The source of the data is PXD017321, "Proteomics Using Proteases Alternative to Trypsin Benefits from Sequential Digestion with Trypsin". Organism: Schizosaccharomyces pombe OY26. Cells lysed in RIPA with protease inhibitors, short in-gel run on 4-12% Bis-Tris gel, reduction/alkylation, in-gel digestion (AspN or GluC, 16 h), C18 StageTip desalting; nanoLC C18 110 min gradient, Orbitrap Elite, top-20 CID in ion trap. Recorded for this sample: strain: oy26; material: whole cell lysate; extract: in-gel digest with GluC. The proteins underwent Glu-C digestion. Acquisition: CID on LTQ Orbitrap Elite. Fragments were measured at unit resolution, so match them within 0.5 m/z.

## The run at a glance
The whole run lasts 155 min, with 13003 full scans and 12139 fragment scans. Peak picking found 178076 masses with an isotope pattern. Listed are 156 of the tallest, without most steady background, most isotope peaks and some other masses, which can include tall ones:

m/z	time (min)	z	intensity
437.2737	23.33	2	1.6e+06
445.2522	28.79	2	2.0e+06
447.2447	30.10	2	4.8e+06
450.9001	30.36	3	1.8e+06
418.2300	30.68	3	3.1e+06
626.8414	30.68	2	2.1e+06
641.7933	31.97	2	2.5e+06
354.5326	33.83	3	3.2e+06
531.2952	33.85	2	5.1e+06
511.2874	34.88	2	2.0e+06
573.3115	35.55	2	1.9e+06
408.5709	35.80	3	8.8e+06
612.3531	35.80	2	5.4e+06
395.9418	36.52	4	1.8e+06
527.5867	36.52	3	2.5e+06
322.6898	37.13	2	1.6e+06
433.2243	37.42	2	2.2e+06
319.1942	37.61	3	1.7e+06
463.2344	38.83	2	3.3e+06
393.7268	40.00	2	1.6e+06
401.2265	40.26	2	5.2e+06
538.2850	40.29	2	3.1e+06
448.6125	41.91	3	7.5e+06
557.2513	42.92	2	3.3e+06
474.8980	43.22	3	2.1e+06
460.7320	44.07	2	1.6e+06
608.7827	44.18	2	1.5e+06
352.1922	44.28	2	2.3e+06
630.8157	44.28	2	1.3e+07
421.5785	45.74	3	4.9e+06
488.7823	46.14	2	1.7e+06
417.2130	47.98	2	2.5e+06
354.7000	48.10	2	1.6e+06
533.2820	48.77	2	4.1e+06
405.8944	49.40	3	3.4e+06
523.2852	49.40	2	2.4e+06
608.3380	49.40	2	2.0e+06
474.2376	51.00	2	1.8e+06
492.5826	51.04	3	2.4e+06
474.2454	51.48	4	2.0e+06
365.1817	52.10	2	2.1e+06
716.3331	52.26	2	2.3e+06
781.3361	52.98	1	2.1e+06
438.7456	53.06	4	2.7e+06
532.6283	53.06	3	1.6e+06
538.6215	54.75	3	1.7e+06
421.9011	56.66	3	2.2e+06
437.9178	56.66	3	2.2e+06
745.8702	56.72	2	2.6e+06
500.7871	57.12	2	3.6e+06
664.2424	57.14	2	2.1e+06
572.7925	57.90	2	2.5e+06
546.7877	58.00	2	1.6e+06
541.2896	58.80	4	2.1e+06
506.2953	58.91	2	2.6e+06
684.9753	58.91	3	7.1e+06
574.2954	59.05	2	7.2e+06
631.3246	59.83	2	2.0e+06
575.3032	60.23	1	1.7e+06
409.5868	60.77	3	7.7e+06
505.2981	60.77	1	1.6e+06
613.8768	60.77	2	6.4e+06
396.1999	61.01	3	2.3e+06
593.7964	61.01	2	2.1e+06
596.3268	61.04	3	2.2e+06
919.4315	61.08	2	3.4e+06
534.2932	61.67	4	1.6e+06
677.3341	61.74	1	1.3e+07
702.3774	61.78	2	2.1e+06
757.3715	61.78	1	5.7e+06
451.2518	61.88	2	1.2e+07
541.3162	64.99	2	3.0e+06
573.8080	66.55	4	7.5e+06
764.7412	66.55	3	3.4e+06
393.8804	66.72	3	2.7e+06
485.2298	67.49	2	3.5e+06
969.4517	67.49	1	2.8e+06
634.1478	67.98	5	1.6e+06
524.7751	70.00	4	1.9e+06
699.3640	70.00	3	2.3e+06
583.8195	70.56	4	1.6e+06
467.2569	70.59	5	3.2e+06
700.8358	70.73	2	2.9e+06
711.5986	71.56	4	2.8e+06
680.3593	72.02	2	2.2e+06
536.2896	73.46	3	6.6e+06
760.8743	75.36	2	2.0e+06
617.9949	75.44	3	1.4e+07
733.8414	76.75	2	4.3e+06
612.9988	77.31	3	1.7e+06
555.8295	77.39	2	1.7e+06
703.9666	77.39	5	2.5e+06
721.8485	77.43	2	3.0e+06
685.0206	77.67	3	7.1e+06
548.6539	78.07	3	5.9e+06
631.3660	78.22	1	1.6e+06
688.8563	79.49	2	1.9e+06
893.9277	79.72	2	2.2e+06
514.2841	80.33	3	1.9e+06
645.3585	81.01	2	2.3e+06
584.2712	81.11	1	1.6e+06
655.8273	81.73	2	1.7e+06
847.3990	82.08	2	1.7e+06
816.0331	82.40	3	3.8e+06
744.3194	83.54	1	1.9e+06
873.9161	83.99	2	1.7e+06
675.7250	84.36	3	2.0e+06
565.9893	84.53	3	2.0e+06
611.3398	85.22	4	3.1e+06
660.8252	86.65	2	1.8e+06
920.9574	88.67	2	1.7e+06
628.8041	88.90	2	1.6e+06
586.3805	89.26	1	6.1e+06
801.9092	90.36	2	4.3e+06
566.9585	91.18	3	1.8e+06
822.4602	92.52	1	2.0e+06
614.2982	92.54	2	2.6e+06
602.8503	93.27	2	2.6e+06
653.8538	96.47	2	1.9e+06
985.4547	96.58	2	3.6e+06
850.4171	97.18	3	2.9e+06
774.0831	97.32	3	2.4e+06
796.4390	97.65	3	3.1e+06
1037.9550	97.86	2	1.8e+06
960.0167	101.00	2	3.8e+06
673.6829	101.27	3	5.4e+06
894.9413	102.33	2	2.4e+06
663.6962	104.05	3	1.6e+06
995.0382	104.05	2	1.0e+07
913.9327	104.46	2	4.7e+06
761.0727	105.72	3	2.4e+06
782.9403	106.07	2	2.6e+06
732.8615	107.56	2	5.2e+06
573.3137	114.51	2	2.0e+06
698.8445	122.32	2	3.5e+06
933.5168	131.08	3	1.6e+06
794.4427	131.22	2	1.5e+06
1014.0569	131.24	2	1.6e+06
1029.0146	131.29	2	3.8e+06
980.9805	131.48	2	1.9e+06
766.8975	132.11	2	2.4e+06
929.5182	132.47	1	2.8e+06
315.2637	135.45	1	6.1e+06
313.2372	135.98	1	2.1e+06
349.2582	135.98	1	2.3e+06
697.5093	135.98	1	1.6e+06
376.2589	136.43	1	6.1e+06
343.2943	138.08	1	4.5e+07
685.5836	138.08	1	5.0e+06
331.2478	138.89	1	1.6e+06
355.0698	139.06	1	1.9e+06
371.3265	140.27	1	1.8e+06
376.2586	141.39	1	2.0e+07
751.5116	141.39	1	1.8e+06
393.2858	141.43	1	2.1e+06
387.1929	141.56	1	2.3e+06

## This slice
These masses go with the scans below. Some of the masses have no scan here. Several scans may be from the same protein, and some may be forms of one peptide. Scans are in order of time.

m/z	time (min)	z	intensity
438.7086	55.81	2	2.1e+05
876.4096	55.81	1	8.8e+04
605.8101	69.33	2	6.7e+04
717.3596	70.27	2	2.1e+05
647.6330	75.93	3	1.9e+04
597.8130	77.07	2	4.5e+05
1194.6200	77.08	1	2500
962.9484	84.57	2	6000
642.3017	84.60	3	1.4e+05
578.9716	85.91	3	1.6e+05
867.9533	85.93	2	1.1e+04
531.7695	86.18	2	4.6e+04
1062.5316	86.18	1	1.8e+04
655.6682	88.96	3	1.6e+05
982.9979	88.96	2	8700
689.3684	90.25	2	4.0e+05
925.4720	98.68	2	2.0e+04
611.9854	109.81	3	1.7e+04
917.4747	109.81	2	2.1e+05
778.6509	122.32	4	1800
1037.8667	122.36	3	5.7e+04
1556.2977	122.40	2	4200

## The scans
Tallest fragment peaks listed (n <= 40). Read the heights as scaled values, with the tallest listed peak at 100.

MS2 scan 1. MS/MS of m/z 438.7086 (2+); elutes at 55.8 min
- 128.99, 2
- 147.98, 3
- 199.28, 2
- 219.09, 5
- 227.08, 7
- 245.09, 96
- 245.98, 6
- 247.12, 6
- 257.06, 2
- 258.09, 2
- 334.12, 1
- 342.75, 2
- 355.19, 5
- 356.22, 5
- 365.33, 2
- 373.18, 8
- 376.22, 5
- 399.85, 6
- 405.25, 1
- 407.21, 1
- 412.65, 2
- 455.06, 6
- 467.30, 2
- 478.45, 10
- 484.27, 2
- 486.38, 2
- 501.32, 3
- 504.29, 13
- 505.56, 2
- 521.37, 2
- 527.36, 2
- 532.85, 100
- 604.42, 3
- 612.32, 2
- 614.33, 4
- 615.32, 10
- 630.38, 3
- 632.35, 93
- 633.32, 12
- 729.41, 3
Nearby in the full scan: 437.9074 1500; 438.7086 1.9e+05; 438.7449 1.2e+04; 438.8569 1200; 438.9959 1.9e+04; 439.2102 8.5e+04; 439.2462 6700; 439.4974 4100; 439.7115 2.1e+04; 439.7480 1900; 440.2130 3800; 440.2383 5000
Possible sequences:
1. VFEQQPE 0.99
Protein: Probable transketolase (SPBC2G5.05, Q9URM2)
Peaks accounted for: 147.98 = y1+; 219.09 = a2+; 227.08 = y2-H2O+; 245.09 = y2+; 247.12 = b2+; 355.19 = y3-H2O+; 356.22 = y3-NH3+; 373.18 = y3+; 376.22 = b3+; 486.38 = b4-H2O+; 501.32 = y4+; 504.29 = b4+; 604.42 = a5+; 614.33 = b5-H2O+; 615.32 = b5-NH3+; 630.38 = y5+; 632.35 = b5+; 633.32 = b5+ isotope; 729.41 = b6+

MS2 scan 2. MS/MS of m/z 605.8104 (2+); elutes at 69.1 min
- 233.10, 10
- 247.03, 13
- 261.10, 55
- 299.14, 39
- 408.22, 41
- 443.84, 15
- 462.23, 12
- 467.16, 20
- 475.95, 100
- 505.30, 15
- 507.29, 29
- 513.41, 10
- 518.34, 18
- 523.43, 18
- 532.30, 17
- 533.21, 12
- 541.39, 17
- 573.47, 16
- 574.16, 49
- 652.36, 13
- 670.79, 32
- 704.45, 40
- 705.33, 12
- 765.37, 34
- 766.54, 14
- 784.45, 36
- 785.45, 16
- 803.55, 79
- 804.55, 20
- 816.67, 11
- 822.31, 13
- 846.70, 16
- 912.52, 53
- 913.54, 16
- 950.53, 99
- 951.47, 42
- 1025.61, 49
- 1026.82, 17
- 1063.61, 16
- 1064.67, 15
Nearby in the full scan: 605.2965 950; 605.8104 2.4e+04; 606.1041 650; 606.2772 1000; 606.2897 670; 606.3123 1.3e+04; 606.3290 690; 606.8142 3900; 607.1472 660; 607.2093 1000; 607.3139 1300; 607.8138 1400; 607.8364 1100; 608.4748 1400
Possible sequences:
1. NALKGGYVM[+15.9949]LE 0.99
Protein: Probable transketolase (SPBC2G5.05, Q9URM2)
Peaks accounted for: 261.10 = y2+; 299.14 = b3+; 408.22 = y3+; 475.95 = b9++; 507.29 = y4+; 513.41 = y9++ or a6+; 523.43 = b6-H2O+ or b10-H2O++; 541.39 = b6+; 652.36 = y5-H2O+; 704.45 = b7+; 705.33 = b7+ isotope; 784.45 = y7+; 803.55 = b8+; 804.55 = b8+ isotope; 912.52 = y8+; 913.54 = y8+ isotope; 950.53 = b9+; 951.47 = b9+ isotope; 1025.61 = y9+; 1063.61 = b10+

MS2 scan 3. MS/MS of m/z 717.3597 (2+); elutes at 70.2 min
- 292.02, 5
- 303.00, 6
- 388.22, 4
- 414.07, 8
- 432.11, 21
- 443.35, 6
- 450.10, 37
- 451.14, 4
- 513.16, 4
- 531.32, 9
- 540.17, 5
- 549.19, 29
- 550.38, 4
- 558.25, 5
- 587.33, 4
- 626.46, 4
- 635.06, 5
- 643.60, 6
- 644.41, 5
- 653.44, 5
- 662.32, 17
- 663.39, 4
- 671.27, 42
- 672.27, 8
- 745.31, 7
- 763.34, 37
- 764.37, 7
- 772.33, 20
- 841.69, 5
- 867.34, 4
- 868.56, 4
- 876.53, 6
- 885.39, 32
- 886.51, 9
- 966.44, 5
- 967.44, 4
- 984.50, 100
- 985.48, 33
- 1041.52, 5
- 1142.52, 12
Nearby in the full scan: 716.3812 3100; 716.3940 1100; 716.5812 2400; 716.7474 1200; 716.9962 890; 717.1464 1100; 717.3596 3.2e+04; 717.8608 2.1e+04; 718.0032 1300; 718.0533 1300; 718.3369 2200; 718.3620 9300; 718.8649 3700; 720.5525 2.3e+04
Possible sequences:
1. NKEADITLVGTGSE 0.99
Protein: Probable transketolase (SPBC2G5.05, Q9URM2)
Peaks accounted for: 292.02 = y3+; 432.11 = y5-H2O+; 450.10 = y5+; 451.14 = y5+ isotope; 531.32 = y6-H2O+; 540.17 = b5-H2O+; 549.19 = y6+; 550.38 = y6+ isotope; 558.25 = b5+; 662.32 = y7+; 663.39 = y7+ isotope; 671.27 = b6+; 672.27 = b6+ isotope; 745.31 = y8-H2O+; 763.34 = y8+; 764.37 = y8+ isotope; 772.33 = b7+; 867.34 = b8-H2O+; 876.53 = y9+; 885.39 = b8+; 886.51 = b8+ isotope; 966.44 = b9-H2O+; 984.50 = b9+; 985.48 = b9+ isotope; 1041.52 = b10+; 1142.52 = b11+

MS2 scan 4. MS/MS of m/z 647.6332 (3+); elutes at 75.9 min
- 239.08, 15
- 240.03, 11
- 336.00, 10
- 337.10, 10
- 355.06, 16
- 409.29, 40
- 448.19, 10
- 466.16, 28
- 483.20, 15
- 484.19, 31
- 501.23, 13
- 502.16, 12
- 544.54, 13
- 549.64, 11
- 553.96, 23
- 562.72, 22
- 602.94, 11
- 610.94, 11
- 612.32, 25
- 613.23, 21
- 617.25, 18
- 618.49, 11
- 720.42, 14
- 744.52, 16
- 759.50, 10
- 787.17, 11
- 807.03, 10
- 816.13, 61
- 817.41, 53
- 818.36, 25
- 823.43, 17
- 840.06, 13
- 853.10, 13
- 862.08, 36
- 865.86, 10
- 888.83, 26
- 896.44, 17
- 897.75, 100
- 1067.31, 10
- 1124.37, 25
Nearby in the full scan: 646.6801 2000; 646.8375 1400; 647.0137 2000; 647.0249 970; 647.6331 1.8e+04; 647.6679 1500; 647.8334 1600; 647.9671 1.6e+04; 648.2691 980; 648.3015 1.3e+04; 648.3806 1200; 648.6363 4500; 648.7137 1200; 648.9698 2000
Possible sequences:
1. AFGM[+15.9949]HTFGDSGPAPKLYE 0.90
Protein: Probable transketolase (SPBC2G5.05, Q9URM2)
Peaks accounted for: 409.29 = y7++; 544.54 = b16+++; 553.96 = b11-H2O++; 562.72 = b11++; 720.42 = y6+; 759.50 = b15++; 807.03 = b16-H2O++; 816.13 = b16++; 817.41 = y7+; 818.36 = y7+ isotope; 853.10 = y16-H2O++; 862.08 = y16++; 897.75 = b17++; 1067.31 = b10+; 1124.37 = b11+

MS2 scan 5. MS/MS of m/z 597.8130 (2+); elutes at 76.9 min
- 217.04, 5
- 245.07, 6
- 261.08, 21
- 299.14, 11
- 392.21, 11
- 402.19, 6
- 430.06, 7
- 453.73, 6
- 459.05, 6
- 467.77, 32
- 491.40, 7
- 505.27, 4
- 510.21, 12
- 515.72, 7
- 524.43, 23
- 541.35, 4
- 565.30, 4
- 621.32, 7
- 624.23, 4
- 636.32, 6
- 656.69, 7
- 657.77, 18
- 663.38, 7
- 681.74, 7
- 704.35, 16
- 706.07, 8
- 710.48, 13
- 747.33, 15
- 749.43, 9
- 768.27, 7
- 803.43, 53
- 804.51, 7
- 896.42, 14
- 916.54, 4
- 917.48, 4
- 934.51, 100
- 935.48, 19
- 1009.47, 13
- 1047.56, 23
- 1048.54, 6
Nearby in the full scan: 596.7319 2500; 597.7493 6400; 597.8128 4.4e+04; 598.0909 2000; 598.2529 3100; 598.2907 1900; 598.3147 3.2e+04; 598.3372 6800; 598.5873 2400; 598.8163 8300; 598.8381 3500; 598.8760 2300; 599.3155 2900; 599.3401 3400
Against scan 2, the neutral mass is about 15.99 Da lighter. Recurring here: scan 2's b3+, b6+, b7+, b8+ and y2+. Moved by the same mass, divided by the ion's charge: scan 2's b9+ to 934.51, b9++ to 467.77, b10+ to 1047.56, y3+ to 392.21, y4+ to 491.40.
Possible sequences:
1. NALKGGYVMLE 0.99
Protein: Probable transketolase (SPBC2G5.05, Q9URM2)
Peaks accounted for: 261.08 = y2+; 299.14 = b3+; 392.21 = y3+; 402.19 = b8++; 467.77 = b9++; 491.40 = y4+; 505.27 = y9++; 524.43 = b10++; 541.35 = b6+; 636.32 = y5-H2O+; 704.35 = b7+; 768.27 = y7+; 803.43 = b8+; 804.51 = b8+ isotope; 896.42 = y8+; 916.54 = b9-H2O+; 934.51 = b9+; 935.48 = b9+ isotope; 1009.47 = y9+; 1047.56 = b10+; 1048.54 = b10+ isotope

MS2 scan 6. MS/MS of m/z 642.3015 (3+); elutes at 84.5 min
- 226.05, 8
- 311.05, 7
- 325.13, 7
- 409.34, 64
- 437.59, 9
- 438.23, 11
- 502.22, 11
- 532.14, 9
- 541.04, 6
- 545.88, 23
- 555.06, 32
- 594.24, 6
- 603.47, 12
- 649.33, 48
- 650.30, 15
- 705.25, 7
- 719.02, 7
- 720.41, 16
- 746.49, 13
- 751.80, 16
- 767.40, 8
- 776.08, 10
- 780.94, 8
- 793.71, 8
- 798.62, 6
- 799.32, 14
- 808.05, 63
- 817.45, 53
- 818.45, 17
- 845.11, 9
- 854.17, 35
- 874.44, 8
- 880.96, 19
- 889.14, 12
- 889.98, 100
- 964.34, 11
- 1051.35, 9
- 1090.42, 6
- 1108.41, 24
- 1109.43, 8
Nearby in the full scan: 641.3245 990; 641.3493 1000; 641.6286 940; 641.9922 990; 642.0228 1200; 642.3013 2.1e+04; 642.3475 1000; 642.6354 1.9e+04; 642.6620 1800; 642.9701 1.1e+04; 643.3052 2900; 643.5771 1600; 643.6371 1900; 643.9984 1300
Against scan 4, the neutral mass is about 16.00 Da lighter. The peaks in common include that scan's y6+, y7+ and y7++. Shifted by that mass, divided by the ion's charge: scan 4's b10+ to 1051.35, b11+ to 1108.41, b11++ to 555.06, b15++ to 751.80, b16++ to 808.05.
Possible sequences:
1. AFGMHTFGDSGPAPKLYE 0.99
Protein: Probable transketolase (SPBC2G5.05, Q9URM2)
Peaks accounted for: 311.05 = y2+; 325.13 = y5++; 409.34 = y7++; 438.23 = y8++; 545.88 = b11-H2O++; 555.06 = b11++; 594.24 = b12-H2O++; 603.47 = b12++; 649.33 = y5+; 650.30 = y5+ isotope; 720.41 = y6+; 751.80 = b15++; 808.05 = b16++; 817.45 = y7+; 818.45 = y7+ isotope; 845.11 = y16-H2O++; 854.17 = y16++; 874.44 = y8+; 964.34 = b9+; 1051.35 = b10+; 1090.42 = b11-H2O+; 1108.41 = b11+; 1109.43 = b11+ isotope

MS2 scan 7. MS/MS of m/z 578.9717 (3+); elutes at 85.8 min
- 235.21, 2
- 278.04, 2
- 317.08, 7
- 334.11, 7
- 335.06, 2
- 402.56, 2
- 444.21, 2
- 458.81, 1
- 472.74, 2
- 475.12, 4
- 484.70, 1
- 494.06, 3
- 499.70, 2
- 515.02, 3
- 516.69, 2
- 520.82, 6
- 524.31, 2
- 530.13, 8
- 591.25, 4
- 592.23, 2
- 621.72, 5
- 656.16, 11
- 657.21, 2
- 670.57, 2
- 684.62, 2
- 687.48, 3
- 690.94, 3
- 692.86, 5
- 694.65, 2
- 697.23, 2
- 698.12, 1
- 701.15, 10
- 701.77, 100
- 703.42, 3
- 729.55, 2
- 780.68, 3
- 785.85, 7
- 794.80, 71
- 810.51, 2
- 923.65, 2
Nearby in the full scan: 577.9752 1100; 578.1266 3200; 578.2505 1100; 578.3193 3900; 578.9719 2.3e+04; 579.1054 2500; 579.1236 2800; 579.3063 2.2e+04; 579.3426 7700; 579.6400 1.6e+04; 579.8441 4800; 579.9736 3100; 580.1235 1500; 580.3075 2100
Possible sequences:
1. YNLKARVVSLPC[+57.0215]WE 0.99
Protein: Probable transketolase (SPBC2G5.05, Q9URM2)
Peaks accounted for: 278.04 = b2+; 334.11 = y2+; 494.06 = y3+; 530.13 = b13+++; 591.25 = y4+; 592.23 = y4+ isotope; 701.77 = b12++; 794.80 = b13++

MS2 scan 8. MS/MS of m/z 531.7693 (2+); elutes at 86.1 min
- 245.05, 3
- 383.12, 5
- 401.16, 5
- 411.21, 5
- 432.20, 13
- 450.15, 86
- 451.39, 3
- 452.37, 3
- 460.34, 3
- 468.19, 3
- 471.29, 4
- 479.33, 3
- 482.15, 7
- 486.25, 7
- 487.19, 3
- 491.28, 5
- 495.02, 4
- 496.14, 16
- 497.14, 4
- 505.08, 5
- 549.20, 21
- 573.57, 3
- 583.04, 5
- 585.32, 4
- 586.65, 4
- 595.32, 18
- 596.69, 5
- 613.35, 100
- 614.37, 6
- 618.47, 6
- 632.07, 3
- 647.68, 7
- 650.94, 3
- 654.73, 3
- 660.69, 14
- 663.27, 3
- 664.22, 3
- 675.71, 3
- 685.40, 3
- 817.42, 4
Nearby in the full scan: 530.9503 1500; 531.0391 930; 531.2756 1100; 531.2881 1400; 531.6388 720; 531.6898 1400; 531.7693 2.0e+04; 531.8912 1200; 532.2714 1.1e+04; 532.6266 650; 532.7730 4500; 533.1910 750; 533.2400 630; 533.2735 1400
Relative to scan 3, this peptide measures about 371.18 Da lighter. The peaks in common include that scan's y5+ and y6+. Shifted by that mass: that scan's b7+ to 401.16 (b4+ here), b9+ to 613.35 (b6+ here).
Possible sequences:
1. ADITLVGTGSE 0.90
Protein: Probable transketolase (SPBC2G5.05, Q9URM2)
Peaks accounted for: 383.12 = b4-H2O+; 401.16 = b4+; 432.20 = y5-H2O+; 450.15 = y5+; 496.14 = b5-H2O+; 497.14 = b5-H2O+ isotope; 549.20 = y6+; 595.32 = b6-H2O+; 613.35 = b6+; 614.37 = b6+ isotope

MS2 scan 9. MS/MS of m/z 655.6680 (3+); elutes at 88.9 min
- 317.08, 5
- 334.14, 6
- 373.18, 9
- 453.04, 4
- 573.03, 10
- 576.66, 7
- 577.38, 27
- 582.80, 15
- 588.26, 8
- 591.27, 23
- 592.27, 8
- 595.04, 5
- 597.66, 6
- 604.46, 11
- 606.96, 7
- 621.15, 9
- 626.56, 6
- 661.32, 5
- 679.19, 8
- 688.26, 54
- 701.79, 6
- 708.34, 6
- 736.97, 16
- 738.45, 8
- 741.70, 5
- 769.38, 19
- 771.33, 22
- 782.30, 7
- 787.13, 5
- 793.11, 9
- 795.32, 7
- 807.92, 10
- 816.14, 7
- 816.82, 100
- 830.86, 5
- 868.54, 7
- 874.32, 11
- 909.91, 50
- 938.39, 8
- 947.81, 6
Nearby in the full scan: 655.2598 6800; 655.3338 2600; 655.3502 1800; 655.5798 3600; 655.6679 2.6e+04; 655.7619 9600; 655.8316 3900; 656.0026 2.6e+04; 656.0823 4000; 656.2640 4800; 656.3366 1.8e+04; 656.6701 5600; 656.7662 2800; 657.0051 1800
Relative to scan 7, the neutral mass is about 230.09 Da heavier. Recurring here: scan 7's y2+ and y4+. Moved by the same mass, divided by the ion's charge: that scan's b12++ to 816.82 (b14++ here), b13++ to 909.91 (b15++ here).
Possible sequences:
1. TEYNLKARVVSLPC[+57.0215]WE 0.90
Protein: Probable transketolase (SPBC2G5.05, Q9URM2)
Peaks accounted for: 334.14 = y2+; 591.27 = y4+; 592.27 = y4+ isotope; 621.15 = b5+; 688.26 = b12++; 807.92 = b14-NH3++ or b14-H2O++; 816.82 = b14++; 909.91 = b15++

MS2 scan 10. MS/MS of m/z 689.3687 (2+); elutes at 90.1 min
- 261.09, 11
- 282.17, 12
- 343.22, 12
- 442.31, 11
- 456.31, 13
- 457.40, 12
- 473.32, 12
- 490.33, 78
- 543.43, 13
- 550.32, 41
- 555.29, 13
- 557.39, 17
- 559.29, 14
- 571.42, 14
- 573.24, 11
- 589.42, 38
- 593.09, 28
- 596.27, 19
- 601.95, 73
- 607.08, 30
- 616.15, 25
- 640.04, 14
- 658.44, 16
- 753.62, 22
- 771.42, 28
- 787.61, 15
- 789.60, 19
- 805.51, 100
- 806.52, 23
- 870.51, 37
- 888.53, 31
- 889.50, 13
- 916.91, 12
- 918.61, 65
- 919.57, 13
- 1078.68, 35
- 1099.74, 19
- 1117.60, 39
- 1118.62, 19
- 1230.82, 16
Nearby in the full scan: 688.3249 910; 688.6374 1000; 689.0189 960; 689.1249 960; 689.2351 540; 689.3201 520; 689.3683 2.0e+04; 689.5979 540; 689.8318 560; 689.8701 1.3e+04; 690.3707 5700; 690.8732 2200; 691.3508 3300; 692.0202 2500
Possible sequences:
1. VSLC[+57.0215]IDTVKTLE 0.99
Protein: Probable transketolase (SPBC2G5.05, Q9URM2)
Peaks accounted for: 261.09 = y2+; 282.17 = b3-H2O+; 442.31 = b4-H2O+; 473.32 = y4-NH3+; 490.33 = y4+; 555.29 = b5-H2O+; 571.42 = y5-H2O+; 573.24 = b5+; 589.42 = y5+; 616.15 = b11++; 640.04 = y11++; 771.42 = b7-H2O+; 789.60 = b7+; 805.51 = y7+; 806.52 = y7+ isotope; 870.51 = b8-H2O+; 888.53 = b8+; 889.50 = b8+ isotope; 918.61 = y8+; 919.57 = y8+ isotope; 1078.68 = y9+; 1099.74 = b10-H2O+; 1117.60 = b10+; 1118.62 = b10+ isotope; 1230.82 = b11+

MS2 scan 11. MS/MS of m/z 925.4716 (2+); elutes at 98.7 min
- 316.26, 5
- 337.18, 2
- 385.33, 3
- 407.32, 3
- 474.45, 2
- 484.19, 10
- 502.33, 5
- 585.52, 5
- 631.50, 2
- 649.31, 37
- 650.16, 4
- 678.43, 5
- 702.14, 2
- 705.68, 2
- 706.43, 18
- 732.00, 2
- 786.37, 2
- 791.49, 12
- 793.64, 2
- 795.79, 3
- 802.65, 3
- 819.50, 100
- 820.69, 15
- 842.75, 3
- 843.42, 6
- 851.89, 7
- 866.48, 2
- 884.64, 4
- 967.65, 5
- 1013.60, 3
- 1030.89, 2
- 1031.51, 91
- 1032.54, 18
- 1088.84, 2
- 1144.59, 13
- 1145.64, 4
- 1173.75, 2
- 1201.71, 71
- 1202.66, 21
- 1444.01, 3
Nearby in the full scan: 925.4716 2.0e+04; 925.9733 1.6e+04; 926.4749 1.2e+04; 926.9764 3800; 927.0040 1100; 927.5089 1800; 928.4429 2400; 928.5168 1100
Possible sequences:
1. SYRLSVIPDGIPAM[+15.9949]SVE 0.99
Protein: Probable transketolase (SPBC2G5.05, Q9URM2)
Peaks accounted for: 316.26 = y3-H2O+; 407.32 = b3+; 502.33 = b4-H2O+; 649.31 = y6+; 650.16 = y6+ isotope; 678.43 = a6+; 706.43 = b6+; 791.49 = a7+; 819.50 = b7+ or y8+; 1013.60 = b9-H2O+; 1031.51 = y10+; 1032.54 = y10+ isotope; 1144.59 = y11+; 1145.64 = y11+ isotope; 1173.75 = a11+; 1201.71 = b11+; 1202.66 = b11+ isotope

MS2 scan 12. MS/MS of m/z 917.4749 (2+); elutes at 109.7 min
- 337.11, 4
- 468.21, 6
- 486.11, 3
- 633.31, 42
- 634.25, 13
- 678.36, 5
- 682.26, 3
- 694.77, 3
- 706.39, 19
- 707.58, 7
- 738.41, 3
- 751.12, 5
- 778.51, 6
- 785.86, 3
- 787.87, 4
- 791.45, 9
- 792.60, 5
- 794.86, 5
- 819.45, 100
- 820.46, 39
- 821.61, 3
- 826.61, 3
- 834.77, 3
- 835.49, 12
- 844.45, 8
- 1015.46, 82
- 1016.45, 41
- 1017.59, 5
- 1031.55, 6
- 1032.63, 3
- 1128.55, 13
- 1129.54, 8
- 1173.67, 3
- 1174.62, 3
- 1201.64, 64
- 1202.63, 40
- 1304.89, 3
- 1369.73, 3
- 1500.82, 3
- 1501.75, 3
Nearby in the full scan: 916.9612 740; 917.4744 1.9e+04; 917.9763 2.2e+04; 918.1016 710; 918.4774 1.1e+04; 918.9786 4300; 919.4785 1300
Relative to scan 11, the neutral mass is about 15.99 Da lighter. Recurring here: that scan's b6+ and b11+. Moved by the same mass: scan 11's y6+ to 633.31, y10+ to 1015.46, y11+ to 1128.55.
Possible sequences:
1. SYRLSVIPDGIPAMSVE 0.99
Protein: Probable transketolase (SPBC2G5.05, Q9URM2)
Peaks accounted for: 633.31 = y6+; 634.25 = y6+ isotope; 678.36 = a6+; 706.39 = b6+; 707.58 = b6+ isotope; 791.45 = a7+; 819.45 = b7+; 820.46 = b7+ isotope; 1015.46 = y10+; 1016.45 = y10+ isotope; 1031.55 = b9+; 1032.63 = b9+ isotope; 1128.55 = y11+; 1129.54 = y11+ isotope; 1173.67 = a11+; 1201.64 = b11+; 1202.63 = b11+ isotope; 1369.73 = b13+; 1500.82 = b14+; 1501.75 = b14+ isotope

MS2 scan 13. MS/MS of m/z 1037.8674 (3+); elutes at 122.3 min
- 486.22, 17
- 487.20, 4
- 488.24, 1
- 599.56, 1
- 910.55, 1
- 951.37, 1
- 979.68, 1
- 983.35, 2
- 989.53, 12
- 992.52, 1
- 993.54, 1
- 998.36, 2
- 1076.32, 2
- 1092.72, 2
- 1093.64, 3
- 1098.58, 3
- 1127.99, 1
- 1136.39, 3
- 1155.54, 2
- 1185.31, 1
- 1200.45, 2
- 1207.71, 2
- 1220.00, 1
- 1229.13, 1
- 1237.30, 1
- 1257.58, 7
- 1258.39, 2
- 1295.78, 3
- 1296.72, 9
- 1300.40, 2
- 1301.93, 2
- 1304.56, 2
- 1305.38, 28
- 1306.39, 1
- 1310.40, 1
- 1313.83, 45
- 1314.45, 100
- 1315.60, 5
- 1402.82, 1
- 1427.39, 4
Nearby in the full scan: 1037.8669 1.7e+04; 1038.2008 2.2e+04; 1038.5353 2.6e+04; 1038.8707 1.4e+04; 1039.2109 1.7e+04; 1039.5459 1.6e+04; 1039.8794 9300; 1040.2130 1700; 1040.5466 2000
Possible sequences:
1. TSAAYYSALTSDSTPSILALTRQNLPQLE 0.90
Protein: Probable transketolase (SPBC2G5.05, Q9URM2)
Peaks accounted for: 486.22 = y4+; 487.20 = y4+ isotope; 989.53 = y18-H2O++; 1092.72 = y20++; 1136.39 = b22++; 1200.45 = b23++; 1257.58 = b24++; 1304.56 = b25-H2O++; 1313.83 = b25++

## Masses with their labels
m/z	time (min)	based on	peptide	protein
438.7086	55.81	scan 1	VFEQQPE	SPBC2G5.05
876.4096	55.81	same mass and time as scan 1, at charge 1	VFEQQPE	SPBC2G5.05
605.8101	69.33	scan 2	NALKGGYVM[+15.9949]LE	SPBC2G5.05
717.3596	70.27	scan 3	NKEADITLVGTGSE	SPBC2G5.05
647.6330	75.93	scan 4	AFGM[+15.9949]HTFGDSGPAPKLYE	SPBC2G5.05
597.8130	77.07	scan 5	NALKGGYVMLE	SPBC2G5.05
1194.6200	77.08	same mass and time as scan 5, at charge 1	NALKGGYVMLE	SPBC2G5.05
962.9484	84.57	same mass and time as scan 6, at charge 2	AFGMHTFGDSGPAPKLYE	SPBC2G5.05
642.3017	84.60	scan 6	AFGMHTFGDSGPAPKLYE	SPBC2G5.05
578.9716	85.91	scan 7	YNLKARVVSLPC[+57.0215]WE	SPBC2G5.05
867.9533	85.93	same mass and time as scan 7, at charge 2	YNLKARVVSLPC[+57.0215]WE	SPBC2G5.05
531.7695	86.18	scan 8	ADITLVGTGSE	SPBC2G5.05
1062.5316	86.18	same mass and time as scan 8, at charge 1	ADITLVGTGSE	SPBC2G5.05
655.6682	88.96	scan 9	TEYNLKARVVSLPC[+57.0215]WE	SPBC2G5.05
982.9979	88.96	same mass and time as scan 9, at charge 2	TEYNLKARVVSLPC[+57.0215]WE	SPBC2G5.05
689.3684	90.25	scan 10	VSLC[+57.0215]IDTVKTLE	SPBC2G5.05
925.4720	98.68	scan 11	SYRLSVIPDGIPAM[+15.9949]SVE	SPBC2G5.05
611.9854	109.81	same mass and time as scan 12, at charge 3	SYRLSVIPDGIPAMSVE	SPBC2G5.05
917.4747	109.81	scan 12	SYRLSVIPDGIPAMSVE	SPBC2G5.05
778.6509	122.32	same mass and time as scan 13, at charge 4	TSAAYYSALTSDSTPSILALTRQNLPQLE	SPBC2G5.05
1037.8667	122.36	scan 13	TSAAYYSALTSDSTPSILALTRQNLPQLE	SPBC2G5.05
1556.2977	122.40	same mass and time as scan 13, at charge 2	TSAAYYSALTSDSTPSILALTRQNLPQLE	SPBC2G5.05

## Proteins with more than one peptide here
- Scans 1, 2, 3, 4, 5, 6, 7, 8, 9, 10, 11, 12 and 13: 10 peptides of Probable transketolase (SPBC2G5.05, Q9URM2). These scans cover residues 510-538, 544-620 and 634-651 of its 685 residues.